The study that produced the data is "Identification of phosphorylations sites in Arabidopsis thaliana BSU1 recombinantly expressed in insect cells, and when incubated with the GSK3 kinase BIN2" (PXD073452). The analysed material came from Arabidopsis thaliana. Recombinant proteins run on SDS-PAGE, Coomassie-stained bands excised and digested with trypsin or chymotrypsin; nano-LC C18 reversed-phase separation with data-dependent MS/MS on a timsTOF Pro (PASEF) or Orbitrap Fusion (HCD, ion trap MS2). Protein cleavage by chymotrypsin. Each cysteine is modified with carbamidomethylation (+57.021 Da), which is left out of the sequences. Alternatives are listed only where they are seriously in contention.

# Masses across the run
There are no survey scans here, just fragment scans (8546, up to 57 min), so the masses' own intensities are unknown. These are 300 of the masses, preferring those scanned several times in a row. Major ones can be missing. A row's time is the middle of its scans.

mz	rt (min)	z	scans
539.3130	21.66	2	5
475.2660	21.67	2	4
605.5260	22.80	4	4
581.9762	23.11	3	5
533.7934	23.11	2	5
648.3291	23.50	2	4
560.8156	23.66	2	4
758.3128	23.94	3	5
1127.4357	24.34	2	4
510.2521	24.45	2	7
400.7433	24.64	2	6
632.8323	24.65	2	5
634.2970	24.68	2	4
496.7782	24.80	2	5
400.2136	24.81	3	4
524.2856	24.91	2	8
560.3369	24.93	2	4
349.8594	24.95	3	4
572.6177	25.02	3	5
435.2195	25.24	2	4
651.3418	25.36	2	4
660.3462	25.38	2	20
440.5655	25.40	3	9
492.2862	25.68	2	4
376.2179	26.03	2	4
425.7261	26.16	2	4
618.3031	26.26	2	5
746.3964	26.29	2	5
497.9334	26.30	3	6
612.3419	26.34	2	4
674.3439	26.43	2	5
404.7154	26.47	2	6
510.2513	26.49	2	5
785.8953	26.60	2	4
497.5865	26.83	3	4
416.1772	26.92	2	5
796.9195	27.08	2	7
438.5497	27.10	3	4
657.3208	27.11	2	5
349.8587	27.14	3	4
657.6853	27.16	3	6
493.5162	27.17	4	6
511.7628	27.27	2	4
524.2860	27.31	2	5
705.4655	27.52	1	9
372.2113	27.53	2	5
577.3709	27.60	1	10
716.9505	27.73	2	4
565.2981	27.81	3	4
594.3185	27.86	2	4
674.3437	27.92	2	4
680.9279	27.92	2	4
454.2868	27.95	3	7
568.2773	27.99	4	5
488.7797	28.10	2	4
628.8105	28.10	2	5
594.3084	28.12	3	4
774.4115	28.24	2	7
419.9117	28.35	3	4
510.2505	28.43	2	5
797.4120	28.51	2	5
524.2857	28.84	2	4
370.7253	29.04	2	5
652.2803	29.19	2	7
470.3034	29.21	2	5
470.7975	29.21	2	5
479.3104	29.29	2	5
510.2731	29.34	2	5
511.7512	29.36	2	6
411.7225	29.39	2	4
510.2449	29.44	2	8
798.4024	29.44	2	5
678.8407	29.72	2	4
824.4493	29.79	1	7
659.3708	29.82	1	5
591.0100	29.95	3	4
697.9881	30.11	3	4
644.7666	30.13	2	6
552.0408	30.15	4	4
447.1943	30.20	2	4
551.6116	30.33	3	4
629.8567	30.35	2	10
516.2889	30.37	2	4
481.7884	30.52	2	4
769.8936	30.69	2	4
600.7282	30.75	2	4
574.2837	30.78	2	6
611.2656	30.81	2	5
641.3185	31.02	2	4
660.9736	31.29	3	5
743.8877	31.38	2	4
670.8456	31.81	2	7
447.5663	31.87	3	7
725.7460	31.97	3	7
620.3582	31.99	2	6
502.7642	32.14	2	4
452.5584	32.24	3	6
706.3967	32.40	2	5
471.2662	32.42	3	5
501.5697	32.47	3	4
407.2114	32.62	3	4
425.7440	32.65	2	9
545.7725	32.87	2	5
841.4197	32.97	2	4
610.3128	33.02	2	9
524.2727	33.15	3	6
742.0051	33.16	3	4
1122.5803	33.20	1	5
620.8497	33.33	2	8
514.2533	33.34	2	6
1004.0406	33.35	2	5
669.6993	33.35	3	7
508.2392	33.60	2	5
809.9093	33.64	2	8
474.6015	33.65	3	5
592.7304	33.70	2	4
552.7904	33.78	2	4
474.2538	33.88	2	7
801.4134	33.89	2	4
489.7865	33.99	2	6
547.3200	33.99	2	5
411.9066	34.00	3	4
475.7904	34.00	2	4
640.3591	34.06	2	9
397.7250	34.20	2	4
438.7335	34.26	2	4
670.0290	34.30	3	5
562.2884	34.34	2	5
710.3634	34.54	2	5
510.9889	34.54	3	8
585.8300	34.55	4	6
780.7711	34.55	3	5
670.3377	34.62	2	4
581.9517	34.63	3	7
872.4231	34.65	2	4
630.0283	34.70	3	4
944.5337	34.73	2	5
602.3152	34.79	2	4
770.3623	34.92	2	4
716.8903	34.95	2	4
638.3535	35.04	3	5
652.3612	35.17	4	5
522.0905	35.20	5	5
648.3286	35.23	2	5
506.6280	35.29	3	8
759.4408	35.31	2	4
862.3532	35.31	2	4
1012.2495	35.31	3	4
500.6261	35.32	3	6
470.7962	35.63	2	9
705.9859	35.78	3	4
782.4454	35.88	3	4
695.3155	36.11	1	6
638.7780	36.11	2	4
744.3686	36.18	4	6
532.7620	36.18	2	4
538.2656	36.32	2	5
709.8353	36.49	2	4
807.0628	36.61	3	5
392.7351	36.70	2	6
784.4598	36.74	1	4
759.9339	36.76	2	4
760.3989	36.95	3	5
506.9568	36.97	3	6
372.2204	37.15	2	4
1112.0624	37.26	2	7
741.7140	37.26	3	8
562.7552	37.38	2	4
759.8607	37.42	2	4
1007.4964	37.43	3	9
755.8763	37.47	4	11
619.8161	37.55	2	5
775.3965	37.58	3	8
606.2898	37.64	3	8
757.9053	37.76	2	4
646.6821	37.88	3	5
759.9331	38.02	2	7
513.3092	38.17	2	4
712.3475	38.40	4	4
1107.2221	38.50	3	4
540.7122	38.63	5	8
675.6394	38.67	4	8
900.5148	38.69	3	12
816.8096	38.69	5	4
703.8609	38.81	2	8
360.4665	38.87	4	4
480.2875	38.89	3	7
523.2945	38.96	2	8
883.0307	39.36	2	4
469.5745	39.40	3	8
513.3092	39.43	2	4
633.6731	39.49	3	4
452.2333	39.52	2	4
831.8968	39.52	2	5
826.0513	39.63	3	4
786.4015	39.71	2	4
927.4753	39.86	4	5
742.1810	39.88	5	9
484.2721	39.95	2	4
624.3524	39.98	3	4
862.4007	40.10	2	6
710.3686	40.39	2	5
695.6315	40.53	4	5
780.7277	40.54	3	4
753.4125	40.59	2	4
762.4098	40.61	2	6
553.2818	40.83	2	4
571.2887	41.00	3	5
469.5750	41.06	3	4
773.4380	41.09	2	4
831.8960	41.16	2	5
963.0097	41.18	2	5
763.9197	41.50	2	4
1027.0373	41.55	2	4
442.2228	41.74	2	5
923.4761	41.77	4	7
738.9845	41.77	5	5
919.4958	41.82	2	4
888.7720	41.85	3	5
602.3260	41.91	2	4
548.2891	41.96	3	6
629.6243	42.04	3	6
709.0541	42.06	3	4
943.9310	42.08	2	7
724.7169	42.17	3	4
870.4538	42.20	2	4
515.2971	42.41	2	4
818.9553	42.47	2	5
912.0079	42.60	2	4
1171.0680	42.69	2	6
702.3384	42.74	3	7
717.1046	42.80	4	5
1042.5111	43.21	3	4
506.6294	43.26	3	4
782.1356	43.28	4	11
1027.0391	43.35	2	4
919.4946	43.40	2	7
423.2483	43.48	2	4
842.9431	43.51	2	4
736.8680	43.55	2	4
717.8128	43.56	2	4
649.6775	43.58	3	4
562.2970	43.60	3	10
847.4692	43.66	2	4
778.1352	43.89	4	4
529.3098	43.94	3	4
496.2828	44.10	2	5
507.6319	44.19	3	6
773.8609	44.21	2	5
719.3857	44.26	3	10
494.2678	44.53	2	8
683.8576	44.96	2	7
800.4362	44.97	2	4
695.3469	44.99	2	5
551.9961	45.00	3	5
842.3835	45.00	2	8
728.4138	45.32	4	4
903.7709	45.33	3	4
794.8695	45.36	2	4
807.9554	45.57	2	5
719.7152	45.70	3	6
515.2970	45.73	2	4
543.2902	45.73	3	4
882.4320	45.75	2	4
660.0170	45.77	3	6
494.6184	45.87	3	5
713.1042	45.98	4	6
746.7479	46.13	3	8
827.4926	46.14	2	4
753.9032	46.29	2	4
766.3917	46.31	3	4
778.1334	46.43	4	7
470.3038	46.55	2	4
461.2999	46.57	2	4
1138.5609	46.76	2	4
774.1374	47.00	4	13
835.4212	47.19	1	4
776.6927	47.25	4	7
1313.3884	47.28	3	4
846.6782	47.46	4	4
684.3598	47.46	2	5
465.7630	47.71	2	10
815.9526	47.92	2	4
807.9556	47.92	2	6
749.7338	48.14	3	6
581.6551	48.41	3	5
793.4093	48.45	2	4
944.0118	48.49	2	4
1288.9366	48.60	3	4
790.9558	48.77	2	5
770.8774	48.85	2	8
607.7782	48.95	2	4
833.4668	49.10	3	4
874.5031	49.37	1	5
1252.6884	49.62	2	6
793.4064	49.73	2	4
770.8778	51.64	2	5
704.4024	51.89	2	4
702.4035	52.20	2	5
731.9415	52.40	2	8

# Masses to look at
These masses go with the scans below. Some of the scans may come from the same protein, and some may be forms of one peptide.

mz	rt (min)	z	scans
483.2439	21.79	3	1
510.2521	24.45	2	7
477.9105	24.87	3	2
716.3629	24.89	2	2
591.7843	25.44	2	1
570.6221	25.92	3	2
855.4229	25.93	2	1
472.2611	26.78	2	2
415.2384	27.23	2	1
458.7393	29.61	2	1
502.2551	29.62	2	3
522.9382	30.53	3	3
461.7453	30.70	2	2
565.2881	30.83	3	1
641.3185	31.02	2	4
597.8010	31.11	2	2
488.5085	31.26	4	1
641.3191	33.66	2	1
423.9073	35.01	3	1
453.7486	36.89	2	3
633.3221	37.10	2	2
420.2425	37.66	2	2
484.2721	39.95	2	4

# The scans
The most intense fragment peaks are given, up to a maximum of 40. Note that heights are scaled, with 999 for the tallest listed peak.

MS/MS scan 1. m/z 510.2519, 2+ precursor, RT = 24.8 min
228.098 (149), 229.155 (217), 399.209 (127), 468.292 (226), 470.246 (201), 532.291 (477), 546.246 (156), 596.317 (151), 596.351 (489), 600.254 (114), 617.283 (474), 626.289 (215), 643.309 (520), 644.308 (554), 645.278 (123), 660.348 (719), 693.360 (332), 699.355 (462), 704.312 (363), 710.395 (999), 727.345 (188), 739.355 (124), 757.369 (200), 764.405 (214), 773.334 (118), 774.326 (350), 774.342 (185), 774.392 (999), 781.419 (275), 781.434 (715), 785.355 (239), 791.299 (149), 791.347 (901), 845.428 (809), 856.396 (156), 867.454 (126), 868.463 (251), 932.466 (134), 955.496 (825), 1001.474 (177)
Hits:
#1 SSANQRM[Oxidation]PL: near certain, 99%
Explained peaks:
710.40 y6-CH4SO
774.39 y6
791.35 b7
845.43 y7
660.35 y5
781.43 y7-CH4SO
644.31 b6
596.35 y5-CH4SO
532.29 y4
774.33 b7-NH3
868.46 y8-CH4SO
468.29 y4-CH4SO
229.16 y2
470.25 int ANQR
757.37 y6-NH3
727.35 b7-CH4SO
546.25 int NQRM[Oxidation]
228.10 b3-H2O
932.47 y8
399.21 int NQR
773.33 b7-H2O

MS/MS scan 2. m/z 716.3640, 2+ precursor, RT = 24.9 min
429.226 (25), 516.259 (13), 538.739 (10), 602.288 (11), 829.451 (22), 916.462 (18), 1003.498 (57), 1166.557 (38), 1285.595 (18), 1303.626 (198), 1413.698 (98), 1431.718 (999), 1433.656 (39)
Hits:
#1 KHYSSANQRMPL: near certain, 99%
Explained peaks:
1431.72 prec
1303.63 y11
1003.50 y9
1166.56 y10
429.23 b3
829.45 y7
1285.60 y11-H2O
916.46 y8
516.26 b4
602.29 b10++

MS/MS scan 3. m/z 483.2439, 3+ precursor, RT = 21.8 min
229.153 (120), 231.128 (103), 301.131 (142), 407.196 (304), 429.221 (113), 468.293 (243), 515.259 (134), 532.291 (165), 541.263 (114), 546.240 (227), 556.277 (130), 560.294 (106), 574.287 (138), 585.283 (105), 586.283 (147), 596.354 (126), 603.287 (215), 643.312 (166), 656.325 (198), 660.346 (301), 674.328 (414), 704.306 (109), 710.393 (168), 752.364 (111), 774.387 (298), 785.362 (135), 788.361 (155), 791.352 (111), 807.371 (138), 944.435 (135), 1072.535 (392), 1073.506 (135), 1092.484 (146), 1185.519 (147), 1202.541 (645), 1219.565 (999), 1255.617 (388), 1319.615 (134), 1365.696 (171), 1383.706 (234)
Relative to scan 1, the neutral mass is about 428.22 Da heavier. The peaks in common include scan 1's y2, y4, y5 and y6. Moved by the same mass: scan 1's b6 to 1072.54 (b9 here), b7 to 1219.57 (b10 here).
Hits:
#1 KHYSSANQRM[Oxidation]PL: near certain, 99%
Explained peaks:
1219.57 b10
1202.54 b10-NH3
674.33 b6
1072.54 b9
1255.62 y11-CH4SO
660.35 y5
774.39 y6
468.29 y4-CH4SO
546.24 int NQRM[Oxidation]
603.29 b5
656.33 b6-H2O
710.39 y6-CH4SO
643.31 y5-NH3
532.29 y4
788.36 b7
301.13 int HY
515.26 y4-NH3
1319.62 y11
596.35 y5-CH4SO
229.15 y2
429.22 b3
585.28 b5-H2O

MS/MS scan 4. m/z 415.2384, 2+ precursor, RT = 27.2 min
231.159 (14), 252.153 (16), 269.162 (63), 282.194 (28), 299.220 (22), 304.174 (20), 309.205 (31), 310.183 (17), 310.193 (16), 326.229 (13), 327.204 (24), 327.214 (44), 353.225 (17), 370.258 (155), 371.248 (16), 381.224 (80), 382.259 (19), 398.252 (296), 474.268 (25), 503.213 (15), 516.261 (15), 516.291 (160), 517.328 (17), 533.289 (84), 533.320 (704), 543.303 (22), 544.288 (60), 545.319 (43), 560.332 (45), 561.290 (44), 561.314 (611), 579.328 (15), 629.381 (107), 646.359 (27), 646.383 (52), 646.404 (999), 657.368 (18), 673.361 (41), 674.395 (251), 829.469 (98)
Hits:
#1 RGLAYIH: toss-up, 50%
#2 RGLAYLH: toss-up, 50%
The I/L forms fit the peaks equally well.
Explained peaks for the leading candidate:
646.40 a6
533.32 a5
561.31 b5
398.25 b4
674.40 b6
370.26 a4
829.47 prec
381.22 b4-NH3
269.16 y2
544.29 b5-NH3
327.21 b3
673.36 y6
309.21 b3-H2O
299.22 a3
543.30 b5-H2O
657.37 b6-NH3
310.18 b3-NH3

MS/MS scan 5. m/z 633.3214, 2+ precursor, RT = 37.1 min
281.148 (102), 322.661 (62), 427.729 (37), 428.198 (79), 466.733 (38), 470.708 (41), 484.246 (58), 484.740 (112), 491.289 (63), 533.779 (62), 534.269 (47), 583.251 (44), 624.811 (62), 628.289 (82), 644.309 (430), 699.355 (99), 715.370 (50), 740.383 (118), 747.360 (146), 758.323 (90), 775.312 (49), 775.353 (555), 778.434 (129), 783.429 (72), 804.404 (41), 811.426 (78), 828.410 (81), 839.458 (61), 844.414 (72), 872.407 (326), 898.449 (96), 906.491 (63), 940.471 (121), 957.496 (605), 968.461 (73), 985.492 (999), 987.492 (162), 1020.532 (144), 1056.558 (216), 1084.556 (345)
Against scan 1, the neutral mass is about 246.14 Da heavier. Recurring here: that scan's b6. Moved by the same mass: that scan's y4 to 778.43 (y6 here), y5 to 906.49 (y7 here), y6 to 1020.53 (y8 here).
Hits:
#1 SSANQRMPLVY: near certain, 99%
Explained peaks:
985.49 b9
957.50 a9
775.35 b7
644.31 b6
1084.56 b10
872.41 b8
1056.56 a10
747.36 a7
1020.53 y8
778.43 y6
484.74 b9-NH3++
281.15 y2
758.32 b7-NH3
428.20 b8-NH3++
968.46 b9-NH3
844.41 a8
906.49 y7
491.29 y4
322.66 b6++
533.78 b10-H2O++
624.81 prec-NH3++
484.25 b9-H2O++
534.27 b10-NH3++

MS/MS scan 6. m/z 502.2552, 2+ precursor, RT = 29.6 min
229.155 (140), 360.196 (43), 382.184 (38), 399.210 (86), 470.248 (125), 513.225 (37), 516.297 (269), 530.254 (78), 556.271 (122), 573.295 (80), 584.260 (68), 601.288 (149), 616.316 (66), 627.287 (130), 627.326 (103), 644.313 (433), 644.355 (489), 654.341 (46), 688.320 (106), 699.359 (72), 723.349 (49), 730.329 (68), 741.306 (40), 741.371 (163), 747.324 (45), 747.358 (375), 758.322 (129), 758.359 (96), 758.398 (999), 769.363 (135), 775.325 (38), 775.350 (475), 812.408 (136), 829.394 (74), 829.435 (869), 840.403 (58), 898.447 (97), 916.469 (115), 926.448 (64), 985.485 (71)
Relative to scan 1, this peptide measures about 15.99 Da lighter. Shared peaks include scan 1's b6 and y2. Moved by the same mass: that scan's b7 to 775.35, y4 to 516.30, y5 to 644.36, y6 to 758.40, y7 to 829.44.
Hits:
#1 SSANQRMPL: near certain, 99%
Explained peaks:
758.40 y6
829.44 y7
644.36 y5
775.35 b7
644.31 b6
747.36 a7
516.30 y4
741.37 y6-NH3
229.16 y2
812.41 y7-NH3
627.29 b6-NH3
758.32 b7-NH3
470.25 int ANQR
916.47 y8
627.33 y5-NH3
399.21 int NQR
530.25 int NQRM
616.32 a6
360.20 y3

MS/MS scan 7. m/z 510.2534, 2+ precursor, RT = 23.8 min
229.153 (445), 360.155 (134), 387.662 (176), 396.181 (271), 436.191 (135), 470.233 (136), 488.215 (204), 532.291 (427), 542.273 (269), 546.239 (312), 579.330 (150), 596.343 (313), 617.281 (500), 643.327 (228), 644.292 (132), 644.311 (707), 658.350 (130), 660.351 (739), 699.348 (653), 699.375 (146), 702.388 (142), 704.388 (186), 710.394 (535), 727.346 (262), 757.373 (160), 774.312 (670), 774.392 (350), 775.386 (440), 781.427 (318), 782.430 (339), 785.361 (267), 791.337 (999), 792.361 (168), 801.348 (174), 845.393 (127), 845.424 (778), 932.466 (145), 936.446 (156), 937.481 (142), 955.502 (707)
The same precursor as scan 1. Shared peaks include that scan's b6, b7, y2, y4, y5, y6, y7 and y8.
Hits:
#1 SSANQRM[Oxidation]PL: near certain, 99%
Explained peaks:
791.34 b7
845.42 y7
660.35 y5
644.31 b6
774.31 b7-NH3
710.39 y6-CH4SO
229.15 y2
532.29 y4
774.39 y6
781.43 y7-CH4SO
396.18 b7++
727.35 b7-CH4SO
643.33 y5-NH3
488.22 b5
387.66 b7-NH3++
757.37 y6-NH3
932.47 y8
436.19 b8-NH3++
360.16 b4

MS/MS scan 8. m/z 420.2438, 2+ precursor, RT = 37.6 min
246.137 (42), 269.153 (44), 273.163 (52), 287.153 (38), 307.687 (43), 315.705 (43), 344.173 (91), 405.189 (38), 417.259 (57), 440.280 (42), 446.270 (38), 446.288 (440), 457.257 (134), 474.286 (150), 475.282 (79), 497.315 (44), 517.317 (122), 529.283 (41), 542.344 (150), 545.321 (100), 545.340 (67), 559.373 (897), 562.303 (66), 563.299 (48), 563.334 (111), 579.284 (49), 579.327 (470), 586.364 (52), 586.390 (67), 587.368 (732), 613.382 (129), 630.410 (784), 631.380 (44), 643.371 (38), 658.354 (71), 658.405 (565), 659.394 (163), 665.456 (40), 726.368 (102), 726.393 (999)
Hits:
#1 IFRGLAY: near certain, 99%
Explained peaks:
726.39 y6
559.37 a5
630.41 a6
587.37 b5
658.41 b6
579.33 y5
446.29 a4
474.29 b4
457.26 b4-NH3
562.30 y5-NH3
417.26 b3

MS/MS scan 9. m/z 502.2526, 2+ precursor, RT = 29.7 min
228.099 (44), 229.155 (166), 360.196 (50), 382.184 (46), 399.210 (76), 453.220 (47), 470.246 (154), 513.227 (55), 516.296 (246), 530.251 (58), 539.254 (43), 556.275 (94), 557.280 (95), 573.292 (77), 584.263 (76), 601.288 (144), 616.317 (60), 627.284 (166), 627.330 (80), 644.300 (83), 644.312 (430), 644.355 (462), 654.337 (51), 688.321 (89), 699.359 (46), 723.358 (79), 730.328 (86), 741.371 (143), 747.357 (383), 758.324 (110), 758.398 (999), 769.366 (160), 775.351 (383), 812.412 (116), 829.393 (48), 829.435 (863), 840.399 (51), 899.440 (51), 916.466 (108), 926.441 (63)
Same precursor as scan 6 and at about the same time. Recurring here: scan 6's b7, y2, y3, y4, y5, y6, y7 and y8.
Hits:
#1 SSANQRMPL: near certain, 99%
Explained peaks:
758.40 y6
829.44 y7
644.36 y5
644.31 b6
747.36 a7
775.35 b7
516.30 y4
229.16 y2
627.28 b6-NH3
470.25 int ANQR
741.37 y6-NH3
812.41 y7-NH3
758.32 b7-NH3
916.47 y8
627.33 y5-NH3
399.21 int NQR
616.32 a6
530.25 int NQRM
899.44 y8-NH3
360.20 y3
228.10 b3-H2O

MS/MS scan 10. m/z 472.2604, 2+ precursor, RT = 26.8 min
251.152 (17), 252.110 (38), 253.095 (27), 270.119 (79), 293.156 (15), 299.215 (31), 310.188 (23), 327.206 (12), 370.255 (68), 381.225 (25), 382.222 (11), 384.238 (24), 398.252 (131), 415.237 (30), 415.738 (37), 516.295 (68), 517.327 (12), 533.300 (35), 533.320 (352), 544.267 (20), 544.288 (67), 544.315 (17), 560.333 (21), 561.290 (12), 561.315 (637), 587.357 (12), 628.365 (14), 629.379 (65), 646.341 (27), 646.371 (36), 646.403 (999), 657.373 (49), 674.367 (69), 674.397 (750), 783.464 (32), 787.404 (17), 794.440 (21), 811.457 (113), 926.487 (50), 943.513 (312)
Hits:
#1 RGLAYIHN: toss-up, 50%
#2 RGLAYLHN: toss-up, 50%
The I/L forms fit the peaks equally well.
Explained peaks for the leading candidate:
646.40 a6
674.40 b6
561.32 b5
533.32 a5
943.51 prec
398.25 b4
811.46 b7
270.12 y2
370.26 a4
544.29 b5-NH3
657.37 b6-NH3
252.11 y2-H2O
783.46 a7
299.22 a3
253.10 y2-NH3
381.23 b4-NH3
310.19 b3-NH3
794.44 b7-NH3
787.40 y7
251.15 int IH

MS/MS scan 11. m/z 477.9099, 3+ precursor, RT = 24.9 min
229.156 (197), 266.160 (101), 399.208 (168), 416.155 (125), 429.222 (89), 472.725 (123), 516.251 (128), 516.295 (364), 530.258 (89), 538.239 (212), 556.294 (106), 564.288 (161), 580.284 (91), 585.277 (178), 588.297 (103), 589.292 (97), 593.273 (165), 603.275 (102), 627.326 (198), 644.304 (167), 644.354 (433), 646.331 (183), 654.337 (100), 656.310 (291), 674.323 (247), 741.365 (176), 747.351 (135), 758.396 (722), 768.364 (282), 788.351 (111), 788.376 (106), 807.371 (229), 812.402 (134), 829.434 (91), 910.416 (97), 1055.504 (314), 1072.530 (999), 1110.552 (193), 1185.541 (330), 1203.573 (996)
The same neutral mass as scan 2, in a different charge state and at about the same time. Recurring here: that scan's b3, b4 and y7.
Hits:
#1 KHYSSANQRMPL: near certain, 99%
Explained peaks:
1072.53 b9
1203.57 b10
758.40 y6
644.35 y5
516.30 y4
1185.54 b10-H2O
1055.50 b9-NH3
656.31 b6-H2O
674.32 b6
627.33 y5-NH3
229.16 y2
646.33 a6
585.28 b5-H2O
741.37 y6-NH3
399.21 int NQR
593.27 b10-H2O++
812.40 y7-NH3
516.25 b4
788.38 b7
266.16 b2
829.43 y7
429.22 b3

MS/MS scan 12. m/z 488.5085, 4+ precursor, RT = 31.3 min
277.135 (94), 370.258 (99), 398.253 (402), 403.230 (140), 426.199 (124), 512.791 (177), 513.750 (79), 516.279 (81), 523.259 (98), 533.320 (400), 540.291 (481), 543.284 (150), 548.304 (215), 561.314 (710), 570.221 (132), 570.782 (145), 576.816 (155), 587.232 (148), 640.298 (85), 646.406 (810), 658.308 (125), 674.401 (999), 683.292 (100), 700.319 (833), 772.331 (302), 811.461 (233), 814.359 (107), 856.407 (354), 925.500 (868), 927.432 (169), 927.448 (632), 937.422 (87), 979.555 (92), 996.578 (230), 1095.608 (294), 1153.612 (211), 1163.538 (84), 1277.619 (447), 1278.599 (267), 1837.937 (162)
Hits:
#1 RGLAYIHNVAGVCHRDL: near certain, 99%
Explained peaks:
674.40 b6
925.50 b8
700.32 y5
646.41 a6
561.31 b5
927.45 y8
540.29 y4
1277.62 y11
398.25 b4
533.32 a5
856.41 y7
1095.61 b10
811.46 b7
548.30 b10++
512.79 b9++
576.82 b11++
570.78 y10++
403.23 y3
683.29 y5-NH3
370.26 a4
523.26 y4-NH3

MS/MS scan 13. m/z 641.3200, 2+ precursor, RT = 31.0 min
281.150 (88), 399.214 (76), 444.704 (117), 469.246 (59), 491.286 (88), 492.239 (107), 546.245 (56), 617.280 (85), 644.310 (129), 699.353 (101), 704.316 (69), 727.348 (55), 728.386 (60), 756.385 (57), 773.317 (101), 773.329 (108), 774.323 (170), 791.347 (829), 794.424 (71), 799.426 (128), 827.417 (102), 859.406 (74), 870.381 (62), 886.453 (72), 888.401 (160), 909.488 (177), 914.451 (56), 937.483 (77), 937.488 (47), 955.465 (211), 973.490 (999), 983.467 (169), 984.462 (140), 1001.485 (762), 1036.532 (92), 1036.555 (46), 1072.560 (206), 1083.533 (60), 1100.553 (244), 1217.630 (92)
Compared with scan 5, the neutral mass is about 16.00 Da heavier. The peaks in common include scan 5's b6, y2 and y4. Moved by the same mass: that scan's b7 to 791.35, b8 to 888.40, b9 to 1001.49, b10 to 1100.55, y6 to 794.42.
Hits:
#1 SSANQRM[Oxidation]PLVY: near certain, 99%
Explained peaks:
973.49 a9
791.35 b7
1001.49 b9
1100.55 b10
1072.56 a10
774.32 b7-NH3
983.47 b9-H2O
888.40 b8
984.46 b9-NH3
644.31 b6
444.70 b8++
492.24 b9-H2O++
1036.53 y8
491.29 y4
281.15 y2
794.42 y6
1083.53 b10-NH3
546.25 int NQRM[Oxidation]
727.35 b7-CH4SO
937.49 b9-CH4SO
1036.56 b10-CH4SO

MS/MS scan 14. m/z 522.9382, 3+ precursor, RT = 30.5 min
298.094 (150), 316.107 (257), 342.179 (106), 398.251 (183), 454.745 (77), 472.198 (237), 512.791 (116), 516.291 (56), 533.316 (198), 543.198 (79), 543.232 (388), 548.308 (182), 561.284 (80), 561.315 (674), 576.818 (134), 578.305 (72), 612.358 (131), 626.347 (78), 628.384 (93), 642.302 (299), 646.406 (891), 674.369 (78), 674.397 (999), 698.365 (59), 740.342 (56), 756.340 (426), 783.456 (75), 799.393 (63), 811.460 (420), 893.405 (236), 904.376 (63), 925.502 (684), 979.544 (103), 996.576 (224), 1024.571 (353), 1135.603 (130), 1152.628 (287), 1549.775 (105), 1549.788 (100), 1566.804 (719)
Against scan 12, this peptide measures about 384.21 Da lighter. Shared peaks include scan 12's b4, b5, b6, b7, b8, b9++, b10++ and b11++. Shifted by that mass: scan 12's y5 to 316.11 (y2 here), y7 to 472.20 (y4 here), y8 to 543.23 (y5 here), y11 to 893.41 (y8 here).
Hits:
#1 RGLAYIHNVAGVCH: near certain, 99%
Explained peaks:
674.40 b6
646.41 a6
1566.80 prec
925.50 b8
561.32 b5
756.34 y7
811.46 b7
543.23 y5
1024.57 b9
642.30 y6
1152.63 b11
316.11 y2
472.20 y4
893.41 y8
996.58 a9
533.32 a5
398.25 b4
548.31 b10++
576.82 b11++
1135.60 b11-NH3
512.79 b9++
342.18 int NVAG
626.35 b12++
454.75 b8-NH3++

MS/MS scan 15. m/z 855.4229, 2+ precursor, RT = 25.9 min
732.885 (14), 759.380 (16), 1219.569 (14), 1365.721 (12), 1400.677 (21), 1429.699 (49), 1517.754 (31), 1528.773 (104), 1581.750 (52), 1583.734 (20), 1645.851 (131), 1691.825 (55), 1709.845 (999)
Compared with scan 13, this peptide measures about 428.21 Da heavier. Moved by the same mass: scan 13's b7 to 1219.57 (b10 here), b9 to 1429.70 (b12 here), b10 to 1528.77 (b13 here).
Hits:
#1 KHYSSANQRM[Oxidation]PLVY: very likely, 90%
Explained peaks:
1709.85 prec
1528.77 b13
1581.75 y13
1429.70 b12
1517.75 y13-CH4SO
1219.57 b10

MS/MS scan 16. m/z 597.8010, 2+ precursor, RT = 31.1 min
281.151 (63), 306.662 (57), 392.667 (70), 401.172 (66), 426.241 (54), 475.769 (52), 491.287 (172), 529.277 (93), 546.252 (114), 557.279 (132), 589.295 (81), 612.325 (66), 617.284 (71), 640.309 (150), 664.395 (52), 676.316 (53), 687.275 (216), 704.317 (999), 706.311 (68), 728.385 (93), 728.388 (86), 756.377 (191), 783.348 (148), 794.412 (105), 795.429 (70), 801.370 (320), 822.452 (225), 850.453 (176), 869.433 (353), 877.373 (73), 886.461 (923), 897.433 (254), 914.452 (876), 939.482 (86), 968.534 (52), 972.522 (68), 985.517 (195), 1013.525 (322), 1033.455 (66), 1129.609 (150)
Relative to scan 13, the neutral mass is about 87.04 Da lighter. Shared peaks include scan 13's y2, y4 and y6. Shifted by that mass: that scan's b6 to 557.28 (b5 here), b7 to 704.32 (b6 here), b8 to 801.37 (b7 here), b9 to 914.45 (b8 here), b10 to 1013.53 (b9 here).
Hits:
#1 SANQRM[Oxidation]PLVY: near certain, 99%
Explained peaks:
704.32 b6
886.46 a8
914.45 b8
1013.53 b9
801.37 b7
897.43 b8-NH3
850.45 b8-CH4SO
491.29 y4
783.35 b7-H2O
557.28 b5
794.41 y6
589.30 prec-NH3++
972.52 y8-CH4SO
401.17 b4
281.15 y2
676.32 a6

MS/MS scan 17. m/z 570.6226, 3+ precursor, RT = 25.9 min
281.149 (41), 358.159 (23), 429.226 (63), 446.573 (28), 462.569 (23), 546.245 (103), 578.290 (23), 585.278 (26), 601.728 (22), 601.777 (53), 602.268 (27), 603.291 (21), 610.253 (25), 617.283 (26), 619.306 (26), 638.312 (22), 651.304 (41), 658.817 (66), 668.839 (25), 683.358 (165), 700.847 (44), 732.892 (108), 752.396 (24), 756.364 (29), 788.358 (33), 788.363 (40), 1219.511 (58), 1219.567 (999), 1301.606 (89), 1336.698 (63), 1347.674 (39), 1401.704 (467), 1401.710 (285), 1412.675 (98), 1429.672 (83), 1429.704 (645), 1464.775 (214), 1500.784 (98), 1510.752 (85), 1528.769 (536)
The same neutral mass as scan 15, in a different charge state and at about the same time. Shared peaks include that scan's b10, b12 and b13.
Hits:
#1 KHYSSANQRM[Oxidation]PLVY: near certain, 99%
Explained peaks:
1219.57 b10
1429.70 b12
1528.77 b13
1401.71 a12
1464.78 b13-CH4SO
546.25 int NQRM[Oxidation]
1412.68 b12-NH3
1500.78 a13
1510.75 b13-H2O
658.82 b11++
429.23 b3
601.78 b10-NH3++
281.15 y2
788.36 b7
756.36 b13-NH3++
585.28 b5-H2O
638.31 y5
603.29 b5

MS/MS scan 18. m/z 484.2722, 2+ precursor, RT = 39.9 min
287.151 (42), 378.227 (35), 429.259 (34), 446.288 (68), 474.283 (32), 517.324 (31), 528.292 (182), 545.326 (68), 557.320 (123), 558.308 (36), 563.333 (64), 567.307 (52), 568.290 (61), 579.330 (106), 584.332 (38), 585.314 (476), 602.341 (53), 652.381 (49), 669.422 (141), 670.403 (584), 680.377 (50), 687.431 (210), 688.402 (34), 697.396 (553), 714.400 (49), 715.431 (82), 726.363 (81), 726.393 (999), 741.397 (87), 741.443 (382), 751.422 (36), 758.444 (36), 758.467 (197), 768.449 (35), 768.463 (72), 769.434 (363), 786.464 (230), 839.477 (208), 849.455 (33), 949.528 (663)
Relative to scan 8, this peptide measures about 128.06 Da heavier. Recurring here: that scan's y5 and y6. Moved by the same mass: scan 8's b3 to 545.33 (b4 here), b4 to 602.34 (b5 here), b5 to 715.43 (b6 here), b6 to 786.46 (b7 here).
Hits:
#1 QIFRGLAY: near certain, 99%
Explained peaks:
726.39 y6
585.31 b5-NH3
769.43 b7-NH3
786.46 b7
687.43 a6
839.48 y7
758.47 a7
528.29 b4-NH3
579.33 y5
715.43 b6
545.33 b4
602.34 b5
584.33 b5-H2O
768.45 b7-H2O
474.28 int IFRG
517.32 a4

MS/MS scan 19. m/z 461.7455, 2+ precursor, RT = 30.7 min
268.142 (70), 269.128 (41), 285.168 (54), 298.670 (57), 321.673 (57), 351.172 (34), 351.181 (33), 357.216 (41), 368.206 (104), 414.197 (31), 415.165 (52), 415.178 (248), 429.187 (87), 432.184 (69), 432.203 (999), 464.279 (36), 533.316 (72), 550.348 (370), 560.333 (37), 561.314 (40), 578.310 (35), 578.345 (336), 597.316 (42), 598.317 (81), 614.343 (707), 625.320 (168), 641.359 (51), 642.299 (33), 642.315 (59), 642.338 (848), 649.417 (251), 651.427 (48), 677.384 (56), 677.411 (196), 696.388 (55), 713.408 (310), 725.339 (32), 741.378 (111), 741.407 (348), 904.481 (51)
Compared with scan 16, the neutral mass is about 272.11 Da lighter. Shifted by that mass: that scan's b5 to 285.17 (b2 here), b6 to 432.20 (b3 here), b8 to 642.34 (b5 here), b9 to 741.41 (b6 here).
Hits:
#1 QRM[Oxidation]PLVY: very likely, 95%
Explained peaks:
432.20 b3
642.34 b5
614.34 a5
741.41 b6
578.35 b5-CH4SO
713.41 a6
415.18 b3-NH3
677.41 b6-CH4SO
625.32 b5-NH3
368.21 b3-CH4SO
268.14 b2-NH3
321.67 b5++
285.17 b2
414.20 b3-H2O

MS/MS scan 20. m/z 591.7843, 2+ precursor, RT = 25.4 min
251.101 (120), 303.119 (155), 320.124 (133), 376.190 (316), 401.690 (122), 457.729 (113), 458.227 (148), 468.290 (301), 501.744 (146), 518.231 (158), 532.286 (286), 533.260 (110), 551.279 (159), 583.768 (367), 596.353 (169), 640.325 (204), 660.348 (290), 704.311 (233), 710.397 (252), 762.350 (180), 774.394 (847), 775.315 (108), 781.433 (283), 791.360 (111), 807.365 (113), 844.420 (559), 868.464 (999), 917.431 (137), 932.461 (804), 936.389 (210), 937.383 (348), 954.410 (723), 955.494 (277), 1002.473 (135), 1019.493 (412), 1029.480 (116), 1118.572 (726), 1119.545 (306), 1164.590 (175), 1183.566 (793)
Relative to scan 7, this peptide measures about 163.06 Da heavier. Shared peaks include scan 7's y4, y5, y6 and y8. Moved by the same mass: scan 7's b7 to 954.41 (b8 here).
Hits:
#1 YSSANQRM[Oxidation]PL: near certain, 99%
Explained peaks:
868.46 y8-CH4SO
774.39 y6
932.46 y8
954.41 b8
1019.49 y9
937.38 b8-NH3
376.19 y3
468.29 y4-CH4SO
660.35 y5
532.29 y4
781.43 y7-CH4SO
955.49 y9-CH4SO
710.40 y6-CH4SO
936.39 b8-H2O
596.35 y5-CH4SO
1002.47 y9-NH3
320.12 b3-H2O
251.10 b2
457.73 y8-H2O++

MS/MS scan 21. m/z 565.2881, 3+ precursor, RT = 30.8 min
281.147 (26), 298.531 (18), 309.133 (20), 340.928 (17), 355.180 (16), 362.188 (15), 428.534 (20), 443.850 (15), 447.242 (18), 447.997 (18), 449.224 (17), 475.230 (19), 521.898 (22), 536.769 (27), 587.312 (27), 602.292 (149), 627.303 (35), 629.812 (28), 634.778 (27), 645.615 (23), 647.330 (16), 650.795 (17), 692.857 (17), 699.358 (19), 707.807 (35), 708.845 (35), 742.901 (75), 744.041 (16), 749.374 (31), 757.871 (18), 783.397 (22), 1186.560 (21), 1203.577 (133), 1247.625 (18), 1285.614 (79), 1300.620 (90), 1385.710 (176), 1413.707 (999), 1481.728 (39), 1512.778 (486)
Compared with scan 15, this peptide measures about 15.99 Da lighter. Moved by the same mass: that scan's b10 to 1203.58, b12 to 1413.71, b13 to 1512.78.
Hits:
#1 KHYSSANQRMPLVY: very likely, 90%
Explained peaks:
1413.71 b12
1512.78 b13
1385.71 a12
602.29 b10++
1203.58 b10
1300.62 b11
536.77 b9++
281.15 y2
1186.56 b10-NH3
1247.63 y11-H2O

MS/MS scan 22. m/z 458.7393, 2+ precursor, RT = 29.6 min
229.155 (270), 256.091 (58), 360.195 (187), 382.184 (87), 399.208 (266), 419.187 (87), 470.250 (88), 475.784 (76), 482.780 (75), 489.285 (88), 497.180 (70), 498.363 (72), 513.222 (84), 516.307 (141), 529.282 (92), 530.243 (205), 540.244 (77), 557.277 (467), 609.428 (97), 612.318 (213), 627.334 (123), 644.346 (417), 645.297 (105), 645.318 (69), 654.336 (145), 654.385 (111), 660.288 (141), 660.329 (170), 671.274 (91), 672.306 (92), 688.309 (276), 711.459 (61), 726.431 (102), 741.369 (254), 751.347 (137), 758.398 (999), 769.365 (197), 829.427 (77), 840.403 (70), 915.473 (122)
Relative to scan 9, the neutral mass is about 87.03 Da lighter. Recurring here: scan 9's y2, y3, y5, y6 and y7. Moved by the same mass: scan 9's b6 to 557.28 (b5 here), b7 to 688.31 (b6 here).
Hits:
#1 SANQRMPL: near certain, 99%
Explained peaks:
758.40 y6
557.28 b5
644.35 y5
688.31 b6
229.16 y2
399.21 int NQR
741.37 y6-NH3
360.20 y3
627.33 y5-NH3
529.28 a5
829.43 y7
540.24 b5-NH3
256.09 b3-NH3

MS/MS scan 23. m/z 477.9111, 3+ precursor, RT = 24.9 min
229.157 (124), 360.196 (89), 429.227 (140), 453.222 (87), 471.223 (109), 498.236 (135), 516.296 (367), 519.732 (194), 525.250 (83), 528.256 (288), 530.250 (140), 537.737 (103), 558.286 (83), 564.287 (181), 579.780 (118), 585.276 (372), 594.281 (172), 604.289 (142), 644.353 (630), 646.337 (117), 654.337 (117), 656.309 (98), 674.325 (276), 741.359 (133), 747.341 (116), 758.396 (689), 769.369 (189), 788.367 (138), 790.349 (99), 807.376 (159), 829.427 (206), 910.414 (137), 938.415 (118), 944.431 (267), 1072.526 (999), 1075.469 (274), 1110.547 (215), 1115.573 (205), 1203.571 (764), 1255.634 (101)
Same precursor as scan 11 and at about the same time. Recurring here: that scan's b7, b9, b10, y2, y4, y5, y6 and y7.
Hits:
#1 KHYSSANQRMPL: near certain, 99%
Explained peaks:
1072.53 b9
1203.57 b10
758.40 y6
644.35 y5
585.28 b5-H2O
516.30 y4
528.26 b9-NH3++
674.33 b6
829.43 y7
429.23 b3
530.25 int NQRM
788.37 b7
229.16 y2
656.31 b6-H2O
360.20 y3

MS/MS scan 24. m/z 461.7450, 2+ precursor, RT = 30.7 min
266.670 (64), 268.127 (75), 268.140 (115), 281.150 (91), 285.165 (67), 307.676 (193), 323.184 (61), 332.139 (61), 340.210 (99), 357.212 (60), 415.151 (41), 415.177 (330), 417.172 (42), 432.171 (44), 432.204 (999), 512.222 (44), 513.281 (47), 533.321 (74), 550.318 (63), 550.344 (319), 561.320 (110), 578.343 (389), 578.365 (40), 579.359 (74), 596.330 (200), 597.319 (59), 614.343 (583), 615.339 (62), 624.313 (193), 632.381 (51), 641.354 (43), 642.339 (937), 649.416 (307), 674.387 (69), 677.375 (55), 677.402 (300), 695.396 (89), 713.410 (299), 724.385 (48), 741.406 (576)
The same precursor as scan 19 and at about the same time. Shared peaks include that scan's b2, b3, b5 and b6.
Hits:
#1 QRM[Oxidation]PLVY: near certain, 98%
Explained peaks:
432.20 b3
642.34 b5
614.34 a5
741.41 b6
578.34 b5-CH4SO
415.18 b3-NH3
713.41 a6
268.14 b2-NH3
281.15 y2
285.17 b2
724.39 b6-NH3
512.22 b4-NH3

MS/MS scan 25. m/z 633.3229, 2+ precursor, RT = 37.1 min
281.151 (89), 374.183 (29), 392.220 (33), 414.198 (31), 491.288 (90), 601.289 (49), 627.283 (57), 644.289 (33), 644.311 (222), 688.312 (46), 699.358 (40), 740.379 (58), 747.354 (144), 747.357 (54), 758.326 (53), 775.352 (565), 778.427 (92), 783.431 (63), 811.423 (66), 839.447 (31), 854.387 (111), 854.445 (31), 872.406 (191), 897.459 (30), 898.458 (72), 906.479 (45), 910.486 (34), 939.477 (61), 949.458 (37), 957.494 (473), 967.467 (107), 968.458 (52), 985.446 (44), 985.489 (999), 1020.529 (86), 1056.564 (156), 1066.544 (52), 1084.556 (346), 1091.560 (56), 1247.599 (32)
The same precursor as scan 5 and at about the same time. The peaks in common include that scan's b8, b9, b10, y2, y4, y6, y7 and y8.
Hits:
#1 SSANQRMPLVY: near certain, 99%
Explained peaks:
985.49 b9
775.35 b7
957.49 a9
1084.56 b10
644.31 b6
872.41 b8
1056.56 a10
854.39 b8-H2O
778.43 y6
491.29 y4
281.15 y2
1020.53 y8
627.28 b6-NH3
1091.56 y9
747.36 a7
758.33 b7-NH3
1066.54 b10-H2O
968.46 b9-NH3
906.48 y7

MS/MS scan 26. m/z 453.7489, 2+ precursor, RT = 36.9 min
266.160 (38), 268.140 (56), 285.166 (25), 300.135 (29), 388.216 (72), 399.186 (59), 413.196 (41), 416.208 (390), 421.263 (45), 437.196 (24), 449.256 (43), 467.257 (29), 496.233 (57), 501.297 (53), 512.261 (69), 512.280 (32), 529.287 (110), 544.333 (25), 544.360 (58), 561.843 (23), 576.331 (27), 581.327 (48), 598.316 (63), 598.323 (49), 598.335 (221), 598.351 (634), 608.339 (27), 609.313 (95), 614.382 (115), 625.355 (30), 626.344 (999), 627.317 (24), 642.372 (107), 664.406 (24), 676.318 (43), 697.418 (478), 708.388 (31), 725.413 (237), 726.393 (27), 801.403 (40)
Against scan 24, this peptide measures about 15.99 Da lighter. Shared peaks include that scan's b2. Moved by the same mass: that scan's b3 to 416.21, b5 to 626.34, b6 to 725.41.
Hits:
#1 QRMPLVY: very likely, 95%
Explained peaks:
626.34 b5
598.35 a5
697.42 a6
416.21 b3
725.41 b6
609.31 b5-NH3
388.22 a3
399.19 b3-NH3
496.23 b4-NH3
268.14 b2-NH3
708.39 b6-NH3
608.34 b5-H2O
285.17 b2

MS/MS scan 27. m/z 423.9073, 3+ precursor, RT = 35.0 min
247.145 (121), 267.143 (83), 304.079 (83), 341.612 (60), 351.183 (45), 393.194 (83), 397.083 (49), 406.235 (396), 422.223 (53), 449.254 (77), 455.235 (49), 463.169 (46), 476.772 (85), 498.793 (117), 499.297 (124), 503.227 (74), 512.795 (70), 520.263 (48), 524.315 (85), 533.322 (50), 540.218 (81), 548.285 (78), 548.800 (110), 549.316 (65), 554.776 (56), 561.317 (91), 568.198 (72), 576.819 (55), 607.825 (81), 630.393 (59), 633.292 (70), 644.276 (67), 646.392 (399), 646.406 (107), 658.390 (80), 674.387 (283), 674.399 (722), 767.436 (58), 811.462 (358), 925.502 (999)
Compared with scan 14, the neutral mass is about 297.09 Da lighter. The peaks in common include that scan's b5, b6, b7, b8, b9++ and b11++.
Hits:
#1 RGLAYIHNVAGV: near certain, 99%
Explained peaks:
925.50 b8
674.40 b6
406.24 b7++
811.46 b7
548.80 y11-NH3++
646.41 a6
561.32 b5
512.80 b9++
576.82 b11++
533.32 a5

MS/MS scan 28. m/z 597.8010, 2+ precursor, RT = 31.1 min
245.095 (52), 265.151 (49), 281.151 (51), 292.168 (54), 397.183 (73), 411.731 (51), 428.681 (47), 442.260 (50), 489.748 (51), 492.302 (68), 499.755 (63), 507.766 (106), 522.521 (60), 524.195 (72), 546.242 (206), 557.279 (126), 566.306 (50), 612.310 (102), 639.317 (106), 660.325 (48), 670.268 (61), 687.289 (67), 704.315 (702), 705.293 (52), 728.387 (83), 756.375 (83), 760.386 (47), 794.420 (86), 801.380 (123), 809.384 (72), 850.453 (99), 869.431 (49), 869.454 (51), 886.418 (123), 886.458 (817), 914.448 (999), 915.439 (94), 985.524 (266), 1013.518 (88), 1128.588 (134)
The same precursor as scan 16 and at about the same time. Shared peaks include that scan's b5, b6, b7, b8, b9, y2 and y6.
Hits:
#1 SANQRM[Oxidation]PLVY: near certain, 99%
Explained peaks:
914.45 b8
886.46 a8
704.32 b6
985.52 a9
546.24 int NQRM[Oxidation]
557.28 b5
801.38 b7
850.45 b8-CH4SO
1013.52 b9
794.42 y6
687.29 b6-NH3
245.10 int M[Oxidation]P
281.15 y2

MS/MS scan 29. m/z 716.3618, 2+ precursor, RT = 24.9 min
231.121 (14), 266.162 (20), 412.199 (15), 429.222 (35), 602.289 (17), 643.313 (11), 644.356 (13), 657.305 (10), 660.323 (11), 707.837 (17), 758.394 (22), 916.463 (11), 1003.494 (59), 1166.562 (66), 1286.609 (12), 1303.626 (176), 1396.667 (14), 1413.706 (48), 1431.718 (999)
The same neutral mass as scan 11, at another charge and at about the same time. Recurring here: scan 11's b2, b3, y5 and y6.
Hits:
#1 KHYSSANQRMPL: near certain, 99%
Explained peaks:
1431.72 prec
1303.63 y11
1166.56 y10
1003.49 y9
429.22 b3
758.39 y6
266.16 b2
602.29 b10++
707.84 prec-NH3++
412.20 b3-NH3
644.36 y5
1286.61 y11-NH3
916.46 y8
643.31 y11-H2O++
657.31 b6-NH3

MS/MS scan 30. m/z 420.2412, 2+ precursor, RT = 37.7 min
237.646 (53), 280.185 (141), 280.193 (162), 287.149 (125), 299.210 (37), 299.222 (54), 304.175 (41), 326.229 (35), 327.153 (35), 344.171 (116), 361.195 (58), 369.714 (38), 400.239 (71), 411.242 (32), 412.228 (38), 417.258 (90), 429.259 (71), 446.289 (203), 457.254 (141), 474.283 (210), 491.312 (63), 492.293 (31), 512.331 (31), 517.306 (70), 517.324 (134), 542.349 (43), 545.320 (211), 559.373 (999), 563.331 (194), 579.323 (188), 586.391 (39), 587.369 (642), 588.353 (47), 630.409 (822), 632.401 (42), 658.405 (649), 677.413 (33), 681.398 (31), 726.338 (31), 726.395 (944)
The same precursor as scan 8 and at about the same time. Recurring here: that scan's b3, b4, b5, b6, y5 and y6.
Hits:
#1 IFRGLAY: near certain, 99%
Explained peaks:
559.37 a5
726.40 y6
630.41 a6
658.41 b6
587.37 b5
474.28 b4
446.29 a4
579.32 y5
457.25 b4-NH3
417.26 b3
400.24 b3-NH3
237.65 b4++
304.18 int FR
411.24 prec-H2O++

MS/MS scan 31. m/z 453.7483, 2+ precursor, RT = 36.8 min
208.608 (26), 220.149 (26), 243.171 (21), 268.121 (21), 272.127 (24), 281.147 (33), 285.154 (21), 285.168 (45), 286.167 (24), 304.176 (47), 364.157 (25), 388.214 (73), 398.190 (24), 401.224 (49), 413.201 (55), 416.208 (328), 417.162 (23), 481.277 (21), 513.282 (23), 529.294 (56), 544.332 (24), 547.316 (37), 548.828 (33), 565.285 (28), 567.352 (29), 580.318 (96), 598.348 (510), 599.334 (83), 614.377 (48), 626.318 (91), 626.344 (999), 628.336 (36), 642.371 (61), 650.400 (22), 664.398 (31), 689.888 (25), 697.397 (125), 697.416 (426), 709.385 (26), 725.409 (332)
Same precursor as scan 26 and at about the same time. Recurring here: scan 26's b2, b3, b5 and b6.
Hits:
#1 QRMPLVY: very likely, 90%
Explained peaks:
626.34 b5
598.35 a5
697.42 a6
725.41 b6
416.21 b3
388.21 a3
285.17 b2
281.15 y2
398.19 b3-H2O

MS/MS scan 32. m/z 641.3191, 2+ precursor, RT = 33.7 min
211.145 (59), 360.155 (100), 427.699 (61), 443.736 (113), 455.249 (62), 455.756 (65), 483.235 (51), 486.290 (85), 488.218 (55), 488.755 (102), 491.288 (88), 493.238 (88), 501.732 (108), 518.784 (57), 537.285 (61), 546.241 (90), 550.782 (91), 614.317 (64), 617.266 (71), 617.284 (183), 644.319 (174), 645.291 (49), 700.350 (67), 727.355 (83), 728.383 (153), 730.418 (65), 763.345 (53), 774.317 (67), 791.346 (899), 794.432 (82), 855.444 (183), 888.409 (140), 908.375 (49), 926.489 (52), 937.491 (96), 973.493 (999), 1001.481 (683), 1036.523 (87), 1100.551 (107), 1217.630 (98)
The same precursor as scan 13, but 3 min later. The peaks in common include that scan's b6, b7, b8, b9, b10, y4, y6 and y8.
Hits:
#1 SSANQRM[Oxidation]PLVY: near certain, 99%
Explained peaks:
973.49 a9
791.35 b7
1001.48 b9
644.32 b6
888.41 b8
1100.55 b10
360.16 b4
937.49 b9-CH4SO
550.78 b10++
491.29 y4
1036.52 y8
727.36 b7-CH4SO
794.43 y6
774.32 b7-NH3
211.15 int PL
488.22 b5

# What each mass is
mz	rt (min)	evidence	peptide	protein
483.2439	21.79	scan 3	KHYSSANQRM[Oxidation]PL	ASK7
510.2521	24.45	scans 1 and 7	SSANQRM[Oxidation]PL	ASK7
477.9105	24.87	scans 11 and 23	KHYSSANQRMPL	ASK7
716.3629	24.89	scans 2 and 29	KHYSSANQRMPL	ASK7
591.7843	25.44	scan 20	YSSANQRM[Oxidation]PL	ASK7
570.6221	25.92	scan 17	KHYSSANQRM[Oxidation]PLVY	ASK7
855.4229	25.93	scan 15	KHYSSANQRM[Oxidation]PLVY	ASK7
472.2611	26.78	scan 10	RGLAYIHN (I or L uncertain)	ASK7 (or a close relative)
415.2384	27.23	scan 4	RGLAYIH (I or L uncertain)	ASK7 (or a close relative)
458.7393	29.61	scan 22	SANQRMPL	ASK7
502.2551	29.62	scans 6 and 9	SSANQRMPL	ASK7
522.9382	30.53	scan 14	RGLAYIHNVAGVCH	ASK7
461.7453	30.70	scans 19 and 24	QRM[Oxidation]PLVY	ASK7 (or a close relative)
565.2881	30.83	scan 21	KHYSSANQRMPLVY	ASK7
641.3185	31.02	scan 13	SSANQRM[Oxidation]PLVY	ASK7
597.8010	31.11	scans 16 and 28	SANQRM[Oxidation]PLVY	ASK7
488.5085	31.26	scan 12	RGLAYIHNVAGVCHRDL	ASK7
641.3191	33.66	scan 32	SSANQRM[Oxidation]PLVY	ASK7
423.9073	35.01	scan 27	RGLAYIHNVAGV	ASK7
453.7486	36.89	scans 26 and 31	QRMPLVY	ASK7 (or a close relative)
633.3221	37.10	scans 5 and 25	SSANQRMPLVY	ASK7
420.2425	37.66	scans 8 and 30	IFRGLAY	ASK7 (or a close relative)
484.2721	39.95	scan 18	QIFRGLAY	ASK7 (or a close relative)

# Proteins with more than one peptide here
- Scans 1, 2, 3, 4, 5, 6, 7, 8, 9, 10, 11, 12, 13, 14, 15, 16, 17, 18, 19, 20, 21, 22, 23, 24, 25, 26, 27, 28, 29, 30, 31 and 32: 15 peptides of Shaggy-related protein kinase eta (ASK7, Q39011). These scans cover residues 127-140 and 147-166 of its 380 residues. 5 of the peptides could also come from a close relative.